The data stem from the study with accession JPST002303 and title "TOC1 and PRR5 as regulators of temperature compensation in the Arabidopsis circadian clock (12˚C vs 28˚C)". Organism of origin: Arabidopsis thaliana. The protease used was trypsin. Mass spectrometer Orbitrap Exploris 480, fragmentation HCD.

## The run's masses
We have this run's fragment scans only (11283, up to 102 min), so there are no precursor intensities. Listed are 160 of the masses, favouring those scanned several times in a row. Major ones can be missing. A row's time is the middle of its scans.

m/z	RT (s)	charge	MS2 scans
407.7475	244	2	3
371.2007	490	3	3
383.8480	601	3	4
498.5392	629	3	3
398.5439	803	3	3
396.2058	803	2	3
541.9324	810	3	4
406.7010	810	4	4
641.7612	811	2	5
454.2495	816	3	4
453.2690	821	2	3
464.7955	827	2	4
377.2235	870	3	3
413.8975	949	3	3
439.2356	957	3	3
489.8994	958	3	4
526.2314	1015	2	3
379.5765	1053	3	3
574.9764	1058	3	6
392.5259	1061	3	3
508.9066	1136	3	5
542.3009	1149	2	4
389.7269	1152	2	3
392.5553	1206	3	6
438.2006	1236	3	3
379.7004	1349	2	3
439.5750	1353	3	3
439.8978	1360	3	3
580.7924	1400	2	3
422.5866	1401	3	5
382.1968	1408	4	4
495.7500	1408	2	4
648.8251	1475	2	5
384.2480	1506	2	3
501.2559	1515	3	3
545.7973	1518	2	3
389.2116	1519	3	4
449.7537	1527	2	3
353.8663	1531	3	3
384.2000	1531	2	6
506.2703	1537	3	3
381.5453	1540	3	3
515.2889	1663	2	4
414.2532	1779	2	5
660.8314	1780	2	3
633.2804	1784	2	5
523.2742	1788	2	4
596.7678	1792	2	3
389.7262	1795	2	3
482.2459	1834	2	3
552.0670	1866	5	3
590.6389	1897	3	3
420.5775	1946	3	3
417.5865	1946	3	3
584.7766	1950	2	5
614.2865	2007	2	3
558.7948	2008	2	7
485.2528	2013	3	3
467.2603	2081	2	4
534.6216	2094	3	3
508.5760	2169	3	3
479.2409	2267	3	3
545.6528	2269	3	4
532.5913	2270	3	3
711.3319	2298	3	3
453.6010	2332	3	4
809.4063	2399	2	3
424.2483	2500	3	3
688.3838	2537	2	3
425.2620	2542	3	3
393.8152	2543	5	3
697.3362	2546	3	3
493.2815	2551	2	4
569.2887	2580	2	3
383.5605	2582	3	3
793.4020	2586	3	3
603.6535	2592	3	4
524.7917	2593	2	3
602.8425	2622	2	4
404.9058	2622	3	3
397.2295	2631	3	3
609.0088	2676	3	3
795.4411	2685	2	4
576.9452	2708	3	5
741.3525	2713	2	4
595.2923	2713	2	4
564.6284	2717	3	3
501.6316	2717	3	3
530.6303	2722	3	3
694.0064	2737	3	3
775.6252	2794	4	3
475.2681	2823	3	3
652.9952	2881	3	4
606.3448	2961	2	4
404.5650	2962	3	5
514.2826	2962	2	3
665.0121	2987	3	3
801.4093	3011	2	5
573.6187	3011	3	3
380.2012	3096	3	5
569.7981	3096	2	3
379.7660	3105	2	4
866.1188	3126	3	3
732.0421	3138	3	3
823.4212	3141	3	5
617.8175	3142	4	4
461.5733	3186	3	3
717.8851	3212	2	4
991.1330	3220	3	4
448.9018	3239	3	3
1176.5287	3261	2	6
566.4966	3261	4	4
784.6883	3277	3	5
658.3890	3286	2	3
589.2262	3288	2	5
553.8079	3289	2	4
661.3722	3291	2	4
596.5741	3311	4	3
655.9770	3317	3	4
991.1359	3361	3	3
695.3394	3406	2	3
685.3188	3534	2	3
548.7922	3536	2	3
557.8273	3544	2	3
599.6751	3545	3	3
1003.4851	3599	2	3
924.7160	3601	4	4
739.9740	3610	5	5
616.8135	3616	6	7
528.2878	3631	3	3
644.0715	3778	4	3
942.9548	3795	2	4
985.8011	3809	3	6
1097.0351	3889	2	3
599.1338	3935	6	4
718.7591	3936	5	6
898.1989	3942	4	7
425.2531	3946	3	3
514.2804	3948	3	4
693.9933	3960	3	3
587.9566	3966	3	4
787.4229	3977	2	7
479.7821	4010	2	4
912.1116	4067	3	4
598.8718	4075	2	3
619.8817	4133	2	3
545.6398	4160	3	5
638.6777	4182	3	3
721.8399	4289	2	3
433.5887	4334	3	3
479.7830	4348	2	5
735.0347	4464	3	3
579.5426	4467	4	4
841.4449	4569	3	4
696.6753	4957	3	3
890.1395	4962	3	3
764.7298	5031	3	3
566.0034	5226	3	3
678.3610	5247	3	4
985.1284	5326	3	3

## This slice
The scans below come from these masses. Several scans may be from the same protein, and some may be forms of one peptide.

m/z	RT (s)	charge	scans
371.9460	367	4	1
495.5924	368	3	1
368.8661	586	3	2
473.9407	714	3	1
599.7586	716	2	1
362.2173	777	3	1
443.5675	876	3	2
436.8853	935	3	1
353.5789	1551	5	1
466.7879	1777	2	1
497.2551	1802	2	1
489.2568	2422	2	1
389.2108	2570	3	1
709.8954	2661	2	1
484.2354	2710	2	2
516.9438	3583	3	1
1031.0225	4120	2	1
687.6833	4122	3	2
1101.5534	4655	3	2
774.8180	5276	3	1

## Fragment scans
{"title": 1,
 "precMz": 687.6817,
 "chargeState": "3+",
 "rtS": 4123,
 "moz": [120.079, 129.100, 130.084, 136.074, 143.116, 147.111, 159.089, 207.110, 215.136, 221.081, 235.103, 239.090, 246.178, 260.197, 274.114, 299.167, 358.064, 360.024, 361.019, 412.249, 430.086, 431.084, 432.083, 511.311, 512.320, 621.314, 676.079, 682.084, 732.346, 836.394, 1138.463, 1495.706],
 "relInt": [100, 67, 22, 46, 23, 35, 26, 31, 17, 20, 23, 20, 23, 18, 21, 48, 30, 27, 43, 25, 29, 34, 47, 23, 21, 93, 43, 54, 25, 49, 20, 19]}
Call: VAQLVVLAEDC(cam)NQPDYVK
ID confidence: 90%
Ion assignments: 621.314: y_5, 129.100: y_1-H2O, 299.167: b_3, 136.074: Imm-Y, 147.111: y_1, 412.249: b_4, 732.346: y_6-NH3, 143.116: a_2, 246.178: y_2, 511.311: b_5, 130.084: y_1-NH3, 1138.463: y_9

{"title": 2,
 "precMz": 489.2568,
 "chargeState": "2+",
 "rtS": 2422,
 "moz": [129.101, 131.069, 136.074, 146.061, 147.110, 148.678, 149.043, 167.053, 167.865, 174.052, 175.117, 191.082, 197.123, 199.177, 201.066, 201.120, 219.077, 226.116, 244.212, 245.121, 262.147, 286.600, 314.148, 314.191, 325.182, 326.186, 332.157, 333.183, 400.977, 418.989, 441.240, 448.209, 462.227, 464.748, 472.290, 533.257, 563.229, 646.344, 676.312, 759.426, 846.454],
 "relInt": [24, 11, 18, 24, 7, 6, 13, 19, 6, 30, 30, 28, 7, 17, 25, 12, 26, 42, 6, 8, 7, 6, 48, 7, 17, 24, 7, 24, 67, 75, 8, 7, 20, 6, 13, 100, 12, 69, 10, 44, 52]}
Call: MSLLAEASR
ID confidence: 99%
Ion assignments: 533.257: y_5, 646.344: y_6, 846.454: y_8, 314.148: b_3-H2O, 759.426: y_7, 175.117: y_1, 191.082: a_2, 219.077: b_2, 201.066: b_2-H2O, 333.183: y_3, 462.227: y_4, 201.120: internal SL, 245.121: y_2-NH3, 332.157: b_3, 262.147: y_2

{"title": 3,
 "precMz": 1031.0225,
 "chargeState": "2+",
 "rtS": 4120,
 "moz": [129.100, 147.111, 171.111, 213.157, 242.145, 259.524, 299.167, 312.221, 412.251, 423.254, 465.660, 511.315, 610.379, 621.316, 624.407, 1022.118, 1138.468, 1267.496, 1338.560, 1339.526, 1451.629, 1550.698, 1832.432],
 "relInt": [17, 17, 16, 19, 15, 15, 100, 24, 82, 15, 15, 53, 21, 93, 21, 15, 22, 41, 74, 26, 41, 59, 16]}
The same neutral mass as scan 1, in a different charge state and at about the same time. Shared peaks include scan 1's b_3, b_4, b_5, y_1, y_5 and y_9.
Call: VAQLVVLAEDC(cam)NQPDYVK
ID confidence: 99%
Ion assignments: 299.167: b_3, 621.316: y_5, 412.251: b_4, 1338.560: y_11, 1550.698: y_13, 511.315: b_5, 1267.496: y_10, 1451.629: y_12, 1138.468: y_9, 610.379: b_6, 213.157: internal LV, 147.111: y_1, 129.100: y_1-H2O, 171.111: b_2, 242.145: internal QL

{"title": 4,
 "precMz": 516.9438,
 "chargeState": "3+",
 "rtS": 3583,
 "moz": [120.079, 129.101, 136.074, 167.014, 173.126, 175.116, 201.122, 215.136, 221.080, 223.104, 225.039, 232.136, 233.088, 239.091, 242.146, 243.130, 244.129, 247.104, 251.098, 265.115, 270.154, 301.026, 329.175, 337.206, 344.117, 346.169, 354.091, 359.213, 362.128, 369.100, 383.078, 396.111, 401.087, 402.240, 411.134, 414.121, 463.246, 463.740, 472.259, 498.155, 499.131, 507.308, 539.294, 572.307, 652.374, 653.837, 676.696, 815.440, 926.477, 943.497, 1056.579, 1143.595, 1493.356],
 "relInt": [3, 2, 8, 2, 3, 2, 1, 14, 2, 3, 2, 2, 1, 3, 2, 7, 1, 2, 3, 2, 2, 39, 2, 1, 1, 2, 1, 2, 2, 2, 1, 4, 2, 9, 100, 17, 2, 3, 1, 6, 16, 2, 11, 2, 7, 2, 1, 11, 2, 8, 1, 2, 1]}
Call: IEYSLQYIHGIGR
ID confidence: 99%
Ion assignments: 215.136: a_2, 815.440: y_7, 539.294: y_5, 402.240: y_4, 136.074: Imm-Y, 943.497: y_8, 652.374: y_6, 243.130: b_2, 463.740: y_8-NH3++, 572.307: y_10++, 329.175: internal SLQ, 653.837: y_11++, 232.136: y_2, 926.477: y_8-NH3, 175.116: y_1, 270.154: y_5++, 1056.579: y_9

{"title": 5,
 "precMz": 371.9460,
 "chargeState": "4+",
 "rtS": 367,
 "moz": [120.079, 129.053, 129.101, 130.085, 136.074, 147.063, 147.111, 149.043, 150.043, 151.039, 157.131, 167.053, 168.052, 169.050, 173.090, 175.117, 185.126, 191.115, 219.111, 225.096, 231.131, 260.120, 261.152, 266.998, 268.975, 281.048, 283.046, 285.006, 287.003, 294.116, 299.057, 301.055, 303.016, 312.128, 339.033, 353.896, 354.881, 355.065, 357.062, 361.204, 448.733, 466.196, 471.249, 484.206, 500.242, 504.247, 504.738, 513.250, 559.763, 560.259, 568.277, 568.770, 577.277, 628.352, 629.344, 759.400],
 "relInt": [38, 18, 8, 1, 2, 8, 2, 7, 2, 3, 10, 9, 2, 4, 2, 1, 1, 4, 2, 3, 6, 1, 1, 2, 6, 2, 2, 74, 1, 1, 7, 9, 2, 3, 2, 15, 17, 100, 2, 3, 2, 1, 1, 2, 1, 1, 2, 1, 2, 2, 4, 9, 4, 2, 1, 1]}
Call: FAIQEHNKQQNK
ID confidence: 99%
Ion assignments: 120.079: Imm-F, 568.770: y_9-NH3++, 129.101: y_1-H2O, 191.115: a_2, 577.277: y_9++, 568.277: y_9-H2O++, 448.733: y_7++, 147.111: y_1, 219.111: b_2, 504.738: y_8-NH3++, 513.250: y_8++, 504.247: y_8-H2O++, 759.400: y_6, 130.085: y_1-NH3, 261.152: y_2, 500.242: y_4-NH3

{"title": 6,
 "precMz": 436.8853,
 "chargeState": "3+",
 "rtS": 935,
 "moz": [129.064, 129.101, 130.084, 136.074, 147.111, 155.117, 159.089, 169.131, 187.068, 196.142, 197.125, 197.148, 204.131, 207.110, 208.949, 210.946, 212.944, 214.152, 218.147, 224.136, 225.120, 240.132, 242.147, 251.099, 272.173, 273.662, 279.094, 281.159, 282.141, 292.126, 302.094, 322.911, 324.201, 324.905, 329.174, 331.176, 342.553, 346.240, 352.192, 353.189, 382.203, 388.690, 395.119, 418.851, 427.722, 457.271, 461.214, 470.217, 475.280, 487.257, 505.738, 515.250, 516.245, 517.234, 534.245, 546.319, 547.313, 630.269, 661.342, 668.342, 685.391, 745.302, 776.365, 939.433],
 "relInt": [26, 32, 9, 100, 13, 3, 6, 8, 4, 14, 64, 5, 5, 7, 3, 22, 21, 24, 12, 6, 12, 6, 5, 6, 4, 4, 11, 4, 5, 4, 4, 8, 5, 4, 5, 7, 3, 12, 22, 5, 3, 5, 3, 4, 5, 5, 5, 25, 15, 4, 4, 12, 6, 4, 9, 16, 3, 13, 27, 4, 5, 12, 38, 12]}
Call: QIGAYDDAEKAK
ID confidence: 99%
Ion assignments: 136.074: Imm-Y, 776.365: y_7, 129.101: y_1-H2O, 661.342: y_6, 129.064: internal GA, 470.217: y_8++, 214.152: a_2, 352.192: b_4-H2O, 546.319: y_5, 475.280: y_4, 147.111: y_1, 346.240: y_3, 745.302: b_7-H2O, 225.120: b_2-NH3, 218.147: y_2, 515.250: b_5-H2O, 939.433: y_8, 279.094: internal YD, 130.084: y_1-NH3, 534.245: y_10++, 331.176: y_6++, 516.245: b_5-NH3, 251.099: internal YD-CO, 224.136: b_2-H2O, 457.271: y_4-H2O, 282.141: b_3-NH3, 461.214: y_8-H2O++, 388.690: y_7++, 242.147: b_2, 281.159: b_3-H2O, 187.068: internal DA, 273.662: y_5++, 302.094: internal DDA, 505.738: y_9++, 292.126: internal GAY

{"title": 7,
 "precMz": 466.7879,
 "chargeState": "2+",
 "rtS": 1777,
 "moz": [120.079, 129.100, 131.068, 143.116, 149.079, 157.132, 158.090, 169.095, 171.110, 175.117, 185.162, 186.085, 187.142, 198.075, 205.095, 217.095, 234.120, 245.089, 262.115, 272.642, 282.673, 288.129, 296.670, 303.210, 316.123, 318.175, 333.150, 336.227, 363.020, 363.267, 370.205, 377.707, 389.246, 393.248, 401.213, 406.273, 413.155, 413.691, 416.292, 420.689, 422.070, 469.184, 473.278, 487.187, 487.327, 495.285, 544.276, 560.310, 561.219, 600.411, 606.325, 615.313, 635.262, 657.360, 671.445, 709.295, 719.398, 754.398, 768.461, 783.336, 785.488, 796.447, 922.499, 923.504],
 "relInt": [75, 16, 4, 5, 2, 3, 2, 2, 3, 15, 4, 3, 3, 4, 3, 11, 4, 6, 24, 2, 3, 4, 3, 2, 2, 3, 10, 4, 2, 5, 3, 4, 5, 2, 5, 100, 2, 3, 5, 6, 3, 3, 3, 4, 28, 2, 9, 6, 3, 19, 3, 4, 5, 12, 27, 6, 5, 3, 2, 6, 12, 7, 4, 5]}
Call: FNALAIKR
ID confidence: 99%
Ion assignments: 120.079: Imm-F, 487.327: y_4, 671.445: y_6, 262.115: b_2, 600.411: y_5, 175.117: y_1, 785.488: y_7, 333.150: b_3, 245.089: b_2-NH3, 416.292: y_3, 234.120: a_2, 336.227: y_6++, 186.085: internal NA, 370.205: internal NALA, 768.461: y_7-NH3, 316.123: b_3-NH3, 303.210: y_2, 158.090: y_1-NH3, 393.248: y_7++

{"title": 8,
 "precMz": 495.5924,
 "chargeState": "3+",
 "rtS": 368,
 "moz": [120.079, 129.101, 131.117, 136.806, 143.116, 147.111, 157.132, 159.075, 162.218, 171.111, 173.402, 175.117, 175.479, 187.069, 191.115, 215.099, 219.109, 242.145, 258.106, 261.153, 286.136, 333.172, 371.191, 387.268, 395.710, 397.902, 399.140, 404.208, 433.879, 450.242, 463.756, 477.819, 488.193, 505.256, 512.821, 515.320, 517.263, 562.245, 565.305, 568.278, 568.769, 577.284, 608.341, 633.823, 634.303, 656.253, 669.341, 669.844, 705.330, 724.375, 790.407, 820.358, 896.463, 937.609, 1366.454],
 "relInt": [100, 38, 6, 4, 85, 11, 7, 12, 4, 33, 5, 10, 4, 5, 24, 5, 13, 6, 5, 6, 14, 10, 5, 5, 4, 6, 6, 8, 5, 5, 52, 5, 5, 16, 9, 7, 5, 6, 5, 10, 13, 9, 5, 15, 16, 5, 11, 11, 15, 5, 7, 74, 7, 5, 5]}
Same neutral mass as scan 5, at another charge and at about the same time. Shared peaks include that scan's b_2, y_1, y_2 and y_9++.
Call: FAIQEHNKQQNK
ID confidence: 99%
Ion assignments: 120.079: Imm-F, 129.101: y_1-H2O, 191.115: a_2, 633.823: y_10++, 219.109: b_2, 568.769: y_9-NH3++, 669.844: y_11++ iso1, 669.341: y_11++, 147.111: y_1, 568.278: y_9-H2O++, 577.284: y_9++, 896.463: y_7, 261.153: y_2, 517.263: y_4, 371.191: internal IQE

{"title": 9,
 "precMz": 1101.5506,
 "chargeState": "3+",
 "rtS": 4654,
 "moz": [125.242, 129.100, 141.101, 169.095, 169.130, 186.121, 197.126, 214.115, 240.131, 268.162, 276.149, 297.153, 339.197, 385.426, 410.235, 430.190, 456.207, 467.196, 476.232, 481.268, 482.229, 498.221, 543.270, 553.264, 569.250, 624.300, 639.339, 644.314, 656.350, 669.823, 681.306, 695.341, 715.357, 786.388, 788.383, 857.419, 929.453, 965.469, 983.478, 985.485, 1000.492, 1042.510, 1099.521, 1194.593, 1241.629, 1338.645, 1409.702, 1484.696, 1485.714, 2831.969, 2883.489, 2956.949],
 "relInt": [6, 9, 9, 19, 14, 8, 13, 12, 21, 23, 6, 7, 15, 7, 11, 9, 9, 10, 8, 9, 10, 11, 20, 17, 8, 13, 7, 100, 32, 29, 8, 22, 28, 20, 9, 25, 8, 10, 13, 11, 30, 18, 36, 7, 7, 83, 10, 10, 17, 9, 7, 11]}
Call: NVTDLIMNVGAGGGGGAPVAAAAPAAGGGAAAAPAAEEK
ID confidence: 90%
Ion assignments: 644.314: y_6, 1338.645: y_16, 1099.521: y_13, 656.350: b_6, 1000.492: b_9, 669.823: y_16++, 715.357: y_7, 857.419: y_9, 268.162: internal APV, 240.131: internal AAP, 786.388: y_8, 543.270: b_5, 169.095: internal AP, 1042.510: y_12, 1485.714: y_36-H2O++, 339.197: internal APVA, 169.130: internal PV-CO, 983.478: b_9-NH3, 197.126: internal PV, 214.115: b_2, 985.485: y_11, 410.235: internal PVAAA, 1409.702: y_17, 965.469: y_24-NH3++, 1484.696: b_17, 481.268: internal PVAAAA, 141.101: internal AP-CO, 430.190: b_4, 129.100: y_1-H2O, 186.121: a_2, 476.232: y_4, 297.153: b_3-H2O, 639.339: b_6-NH3, 276.149: y_2

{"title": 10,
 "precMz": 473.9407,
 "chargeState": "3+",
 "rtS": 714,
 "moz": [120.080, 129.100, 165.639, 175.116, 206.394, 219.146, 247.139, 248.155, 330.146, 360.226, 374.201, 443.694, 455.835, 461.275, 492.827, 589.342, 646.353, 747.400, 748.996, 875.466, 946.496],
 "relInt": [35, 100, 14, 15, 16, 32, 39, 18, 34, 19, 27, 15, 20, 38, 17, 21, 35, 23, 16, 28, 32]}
Call: KVFVAGATGQTGKR
ID confidence: 99%
Ion assignments: 461.275: y_4, 120.080: Imm-F, 646.353: y_6, 946.496: y_10, 875.466: y_9, 374.201: y_7++, 747.400: y_7, 589.342: y_5, 360.226: y_3, 175.116: y_1

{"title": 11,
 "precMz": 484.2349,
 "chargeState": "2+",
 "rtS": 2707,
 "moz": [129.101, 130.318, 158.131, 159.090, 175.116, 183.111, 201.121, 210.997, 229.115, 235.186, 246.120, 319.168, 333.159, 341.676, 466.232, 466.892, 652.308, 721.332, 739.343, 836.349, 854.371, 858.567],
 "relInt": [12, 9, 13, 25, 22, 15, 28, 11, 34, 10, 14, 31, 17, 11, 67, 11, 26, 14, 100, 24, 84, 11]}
Call: IDSWFGSR
ID confidence: 99%
Ion assignments: 739.343: y_6, 854.371: y_7, 466.232: y_4, 229.115: b_2, 319.168: y_3, 201.121: a_2, 652.308: y_5, 159.090: Imm-W, 836.349: y_7-H2O, 175.116: y_1, 721.332: y_6-H2O

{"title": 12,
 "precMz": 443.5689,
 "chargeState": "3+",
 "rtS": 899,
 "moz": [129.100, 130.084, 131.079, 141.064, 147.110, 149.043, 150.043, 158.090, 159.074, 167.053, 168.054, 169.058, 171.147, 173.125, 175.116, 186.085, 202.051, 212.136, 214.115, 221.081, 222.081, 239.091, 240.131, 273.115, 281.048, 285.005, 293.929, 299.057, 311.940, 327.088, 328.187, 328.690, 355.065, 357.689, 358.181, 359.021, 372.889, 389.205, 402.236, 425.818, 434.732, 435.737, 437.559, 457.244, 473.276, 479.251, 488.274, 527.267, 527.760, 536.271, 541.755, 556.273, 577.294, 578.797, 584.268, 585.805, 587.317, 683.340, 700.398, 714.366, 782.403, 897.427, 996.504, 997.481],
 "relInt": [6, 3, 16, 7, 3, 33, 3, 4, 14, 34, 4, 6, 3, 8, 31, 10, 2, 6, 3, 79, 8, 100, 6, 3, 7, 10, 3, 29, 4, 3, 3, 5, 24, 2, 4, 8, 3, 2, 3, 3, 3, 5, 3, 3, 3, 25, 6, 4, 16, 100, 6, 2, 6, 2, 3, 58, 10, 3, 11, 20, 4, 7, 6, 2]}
Call: GTVNSRPEVVDR
ID confidence: 99%
Ion assignments: 536.271: y_9++, 585.805: y_10++, 175.116: y_1, 479.251: y_8++, 714.366: y_6, 527.760: y_9-NH3++, 131.079: a_2, 159.074: b_2, 141.064: b_2-H2O, 240.131: b_3-H2O, 577.294: y_10-NH3++, 488.274: y_4, 435.737: y_7++, 527.267: y_9-H2O++, 158.090: y_1-NH3, 273.115: y_2-NH3, 457.244: internal VNSR, 437.559: prec-H2O+++, 357.689: y_6++, 389.205: y_3

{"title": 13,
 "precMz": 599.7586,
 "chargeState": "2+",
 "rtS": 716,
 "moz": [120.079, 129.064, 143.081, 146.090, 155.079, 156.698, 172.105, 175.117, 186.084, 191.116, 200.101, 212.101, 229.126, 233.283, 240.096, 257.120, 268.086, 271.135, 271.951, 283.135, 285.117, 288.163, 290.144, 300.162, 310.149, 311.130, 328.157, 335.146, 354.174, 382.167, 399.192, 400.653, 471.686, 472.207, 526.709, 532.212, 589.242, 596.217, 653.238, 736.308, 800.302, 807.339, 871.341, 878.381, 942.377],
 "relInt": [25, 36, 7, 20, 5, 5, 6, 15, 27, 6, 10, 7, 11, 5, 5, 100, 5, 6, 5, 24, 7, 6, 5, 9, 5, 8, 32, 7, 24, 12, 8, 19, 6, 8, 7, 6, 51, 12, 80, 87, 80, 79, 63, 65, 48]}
Call: AGQAAFGNM(ox)C(cam)R
ID confidence: 99%
Ion assignments: 257.120: b_3, 736.308: y_6-CH4SO, 653.238: y_5, 800.302: y_6, 807.339: y_7-CH4SO, 878.381: y_8-CH4SO, 871.341: y_7, 589.242: y_5-CH4SO, 942.377: y_8, 129.064: b_2, 328.157: b_4, 186.084: internal GQ, 120.079: Imm-F, 400.653: y_6++, 175.117: y_1, 596.217: y_4, 382.167: b_5-NH3, 229.126: a_3, 200.101: internal QA, 300.162: a_4, 399.192: b_5, 311.130: b_4-NH3, 143.081: internal AA, 335.146: y_2, 271.135: internal QAA, 172.105: internal QA-CO, 290.144: internal AAF, 310.149: b_4-H2O, 240.096: b_3-NH3

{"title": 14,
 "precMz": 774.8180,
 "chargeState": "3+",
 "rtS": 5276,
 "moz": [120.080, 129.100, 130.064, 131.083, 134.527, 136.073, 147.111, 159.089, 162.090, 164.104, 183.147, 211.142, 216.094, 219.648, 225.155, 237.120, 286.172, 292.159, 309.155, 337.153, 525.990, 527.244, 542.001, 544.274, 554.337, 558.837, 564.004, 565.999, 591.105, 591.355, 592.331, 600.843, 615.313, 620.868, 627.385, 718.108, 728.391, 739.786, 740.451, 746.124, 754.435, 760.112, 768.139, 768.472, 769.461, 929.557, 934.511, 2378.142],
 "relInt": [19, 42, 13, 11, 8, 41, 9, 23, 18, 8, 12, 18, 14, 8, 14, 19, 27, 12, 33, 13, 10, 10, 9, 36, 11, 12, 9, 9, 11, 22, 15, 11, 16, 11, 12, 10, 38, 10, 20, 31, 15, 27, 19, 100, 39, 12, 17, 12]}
Call: not identified

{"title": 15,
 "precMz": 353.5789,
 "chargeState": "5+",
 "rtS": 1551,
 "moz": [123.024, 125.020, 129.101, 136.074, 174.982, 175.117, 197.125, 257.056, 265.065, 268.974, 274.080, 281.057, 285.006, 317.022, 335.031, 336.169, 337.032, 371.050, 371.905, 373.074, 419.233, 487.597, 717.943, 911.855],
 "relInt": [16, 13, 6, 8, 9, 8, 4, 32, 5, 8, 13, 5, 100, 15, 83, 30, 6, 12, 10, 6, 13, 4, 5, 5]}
Call: none found

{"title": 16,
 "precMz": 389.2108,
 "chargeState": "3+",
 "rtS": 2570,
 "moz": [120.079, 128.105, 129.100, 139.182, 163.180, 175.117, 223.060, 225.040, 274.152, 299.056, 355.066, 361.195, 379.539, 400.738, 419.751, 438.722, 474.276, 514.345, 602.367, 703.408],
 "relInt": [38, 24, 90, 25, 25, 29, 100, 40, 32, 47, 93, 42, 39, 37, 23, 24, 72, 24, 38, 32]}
Call: M(ox)FAPTKIWR
ID confidence: 95%
Ion assignments: 474.276: y_3, 361.195: y_2, 602.367: y_4, 120.079: Imm-F, 400.738: y_6++, 703.408: y_5, 175.117: y_1

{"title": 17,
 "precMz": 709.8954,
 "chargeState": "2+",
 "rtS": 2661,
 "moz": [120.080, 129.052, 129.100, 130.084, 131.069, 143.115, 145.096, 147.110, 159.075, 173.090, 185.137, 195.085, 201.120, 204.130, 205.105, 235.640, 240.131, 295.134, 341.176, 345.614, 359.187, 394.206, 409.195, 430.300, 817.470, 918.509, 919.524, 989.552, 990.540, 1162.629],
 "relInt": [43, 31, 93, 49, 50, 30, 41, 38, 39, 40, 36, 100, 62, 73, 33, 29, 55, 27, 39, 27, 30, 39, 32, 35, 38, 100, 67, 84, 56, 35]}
Call: GTVTAATTTANLIGK
ID confidence: 99%
Ion assignments: 918.509: y_9, 129.100: y_1-H2O, 989.552: y_10, 204.130: y_2, 240.131: b_3-H2O, 130.084: y_1-NH3, 341.176: b_4-H2O, 159.075: b_2, 817.470: y_8, 147.110: y_1, 430.300: y_4, 359.187: b_4

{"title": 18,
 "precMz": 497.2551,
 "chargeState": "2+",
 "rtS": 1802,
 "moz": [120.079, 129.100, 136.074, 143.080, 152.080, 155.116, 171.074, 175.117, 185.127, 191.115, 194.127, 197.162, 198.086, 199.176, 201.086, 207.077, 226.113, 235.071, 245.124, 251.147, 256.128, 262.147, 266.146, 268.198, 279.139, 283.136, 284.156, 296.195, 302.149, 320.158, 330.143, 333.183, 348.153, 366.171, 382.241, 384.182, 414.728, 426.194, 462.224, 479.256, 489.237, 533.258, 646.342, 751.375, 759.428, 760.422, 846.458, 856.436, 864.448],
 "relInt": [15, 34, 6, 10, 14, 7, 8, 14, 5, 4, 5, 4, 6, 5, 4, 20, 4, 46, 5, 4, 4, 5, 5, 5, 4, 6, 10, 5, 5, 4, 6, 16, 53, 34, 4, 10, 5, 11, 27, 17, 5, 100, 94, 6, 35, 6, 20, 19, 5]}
Compared with scan 2, the neutral mass is about 16.00 Da heavier. Shared peaks include scan 2's y_1, y_2, y_3, y_4, y_5, y_6, y_7 and y_8. Moved by the same mass: that scan's b_2 to 235.071, b_3 to 348.153.
Call: M(ox)SLLAEASR
ID confidence: 99%
Ion assignments: 533.258: y_5, 646.342: y_6, 348.153: b_3, 235.071: b_2, 759.428: y_7, 462.224: y_4, 207.077: a_2, 846.458: y_8, 333.183: y_3, 175.117: y_1, 284.156: b_3-CH4SO, 171.074: b_2-CH4SO, 330.143: b_3-H2O, 185.127: internal LA, 414.728: y_8-H2O++, 262.147: y_2, 245.124: y_2-NH3, 320.158: a_3

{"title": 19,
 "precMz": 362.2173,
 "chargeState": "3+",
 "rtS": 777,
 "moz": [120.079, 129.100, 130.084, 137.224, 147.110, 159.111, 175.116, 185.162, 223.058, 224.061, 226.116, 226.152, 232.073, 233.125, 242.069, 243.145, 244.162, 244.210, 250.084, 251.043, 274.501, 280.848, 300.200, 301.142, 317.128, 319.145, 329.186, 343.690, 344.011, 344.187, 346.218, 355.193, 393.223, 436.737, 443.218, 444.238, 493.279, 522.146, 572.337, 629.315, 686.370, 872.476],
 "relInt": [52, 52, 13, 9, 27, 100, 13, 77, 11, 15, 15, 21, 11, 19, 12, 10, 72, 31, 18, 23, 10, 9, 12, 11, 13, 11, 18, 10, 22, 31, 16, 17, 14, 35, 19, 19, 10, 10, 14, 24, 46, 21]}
Call: VISVNKAEPK
ID confidence: 99%
Ion assignments: 185.162: a_2, 244.162: y_2, 129.100: y_1-H2O, 686.370: y_6, 436.737: y_8++, 147.110: y_1, 872.476: y_8, 226.152: y_2-H2O, 444.238: y_4, 443.218: internal NKAE, 329.186: y_9+++, 355.193: y_3-H2O, 393.223: y_7++, 130.084: y_1-NH3, 343.690: y_6++, 493.279: y_9++

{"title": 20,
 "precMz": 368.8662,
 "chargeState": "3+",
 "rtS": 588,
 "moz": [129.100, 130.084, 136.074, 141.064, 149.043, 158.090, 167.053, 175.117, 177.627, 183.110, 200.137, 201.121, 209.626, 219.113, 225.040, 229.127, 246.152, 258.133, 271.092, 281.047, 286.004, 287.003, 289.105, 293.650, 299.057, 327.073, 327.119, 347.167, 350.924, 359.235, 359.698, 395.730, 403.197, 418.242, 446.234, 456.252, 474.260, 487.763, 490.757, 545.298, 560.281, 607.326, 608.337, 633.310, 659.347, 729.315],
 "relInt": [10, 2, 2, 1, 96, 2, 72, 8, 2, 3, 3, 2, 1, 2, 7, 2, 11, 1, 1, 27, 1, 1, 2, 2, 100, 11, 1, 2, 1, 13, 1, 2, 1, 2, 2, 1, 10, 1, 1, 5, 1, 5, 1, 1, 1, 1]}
Call: AKM(ox)VNADLAR
ID confidence: 99%
Ion assignments: 359.235: y_3, 246.152: y_2, 474.260: y_4, 175.117: y_1, 545.298: y_5, 183.110: b_2-NH3, 200.137: b_2, 446.234: b_4, 158.090: y_1-NH3, 229.127: y_2-NH3, 418.242: a_4, 347.167: b_3, 456.252: y_4-H2O, 729.315: b_7-NH3, 560.281: b_5

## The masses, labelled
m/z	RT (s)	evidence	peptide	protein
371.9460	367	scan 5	FAIQEHNKQQNK	CYS3
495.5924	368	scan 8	FAIQEHNKQQNK	CYS3
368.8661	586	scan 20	AKM(ox)VNADLAR	RPL4D (or a close relative)
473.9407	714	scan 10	KVFVAGATGQTGKR	At2g34460
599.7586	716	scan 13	AGQAAFGNM(ox)C(cam)R	RPL4D (or a close relative)
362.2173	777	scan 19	VISVNKAEPK	RZ1B
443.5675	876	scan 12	GTVNSRPEVVDR	CKB1
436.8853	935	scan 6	QIGAYDDAEKAK	RPL4D (or a close relative)
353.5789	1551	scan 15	unknown	-
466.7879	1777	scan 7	FNALAIKR	RPS13
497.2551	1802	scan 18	M(ox)SLLAEASR	RPL4D
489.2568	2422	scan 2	MSLLAEASR	RPL4D
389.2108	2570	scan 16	M(ox)FAPTKIWR	RPL4D (or a close relative)
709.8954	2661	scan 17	GTVTAATTTANLIGK	CKB1
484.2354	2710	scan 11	IDSWFGSR	RPL9D
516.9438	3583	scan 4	IEYSLQYIHGIGR	RPS13
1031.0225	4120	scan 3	VAQLVVLAEDC(cam)NQPDYVK	RPS12A
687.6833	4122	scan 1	VAQLVVLAEDC(cam)NQPDYVK	RPS12A
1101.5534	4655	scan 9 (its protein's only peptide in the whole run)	NVTDLIMNVGAGGGGGAPVAAAAPAAGGGAAAAPAAEEK	RPP1A (rests on one peptide)
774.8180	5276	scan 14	unknown	-

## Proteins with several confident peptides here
- Scans 2, 6, 13, 16, 18 and 20: 5 peptides of Large ribosomal subunit protein uL4y (RPL4D, P49691). These scans cover residues 93-103, 107-115, 179-190, 289-298 and 345-353 of its 407 residues. 4 of the peptides could also come from a close relative.
- Scans 4 and 7: 2 peptides of Small ribosomal subunit protein uS13c (RPS13, P42732). These scans cover residues 61-73 and 117-124 of its 169 residues.
- Scans 12 and 17: 2 peptides of Casein kinase II subunit beta-1 (CKB1, P40228). These scans cover residues 6-17 and 41-55 of its 287 residues.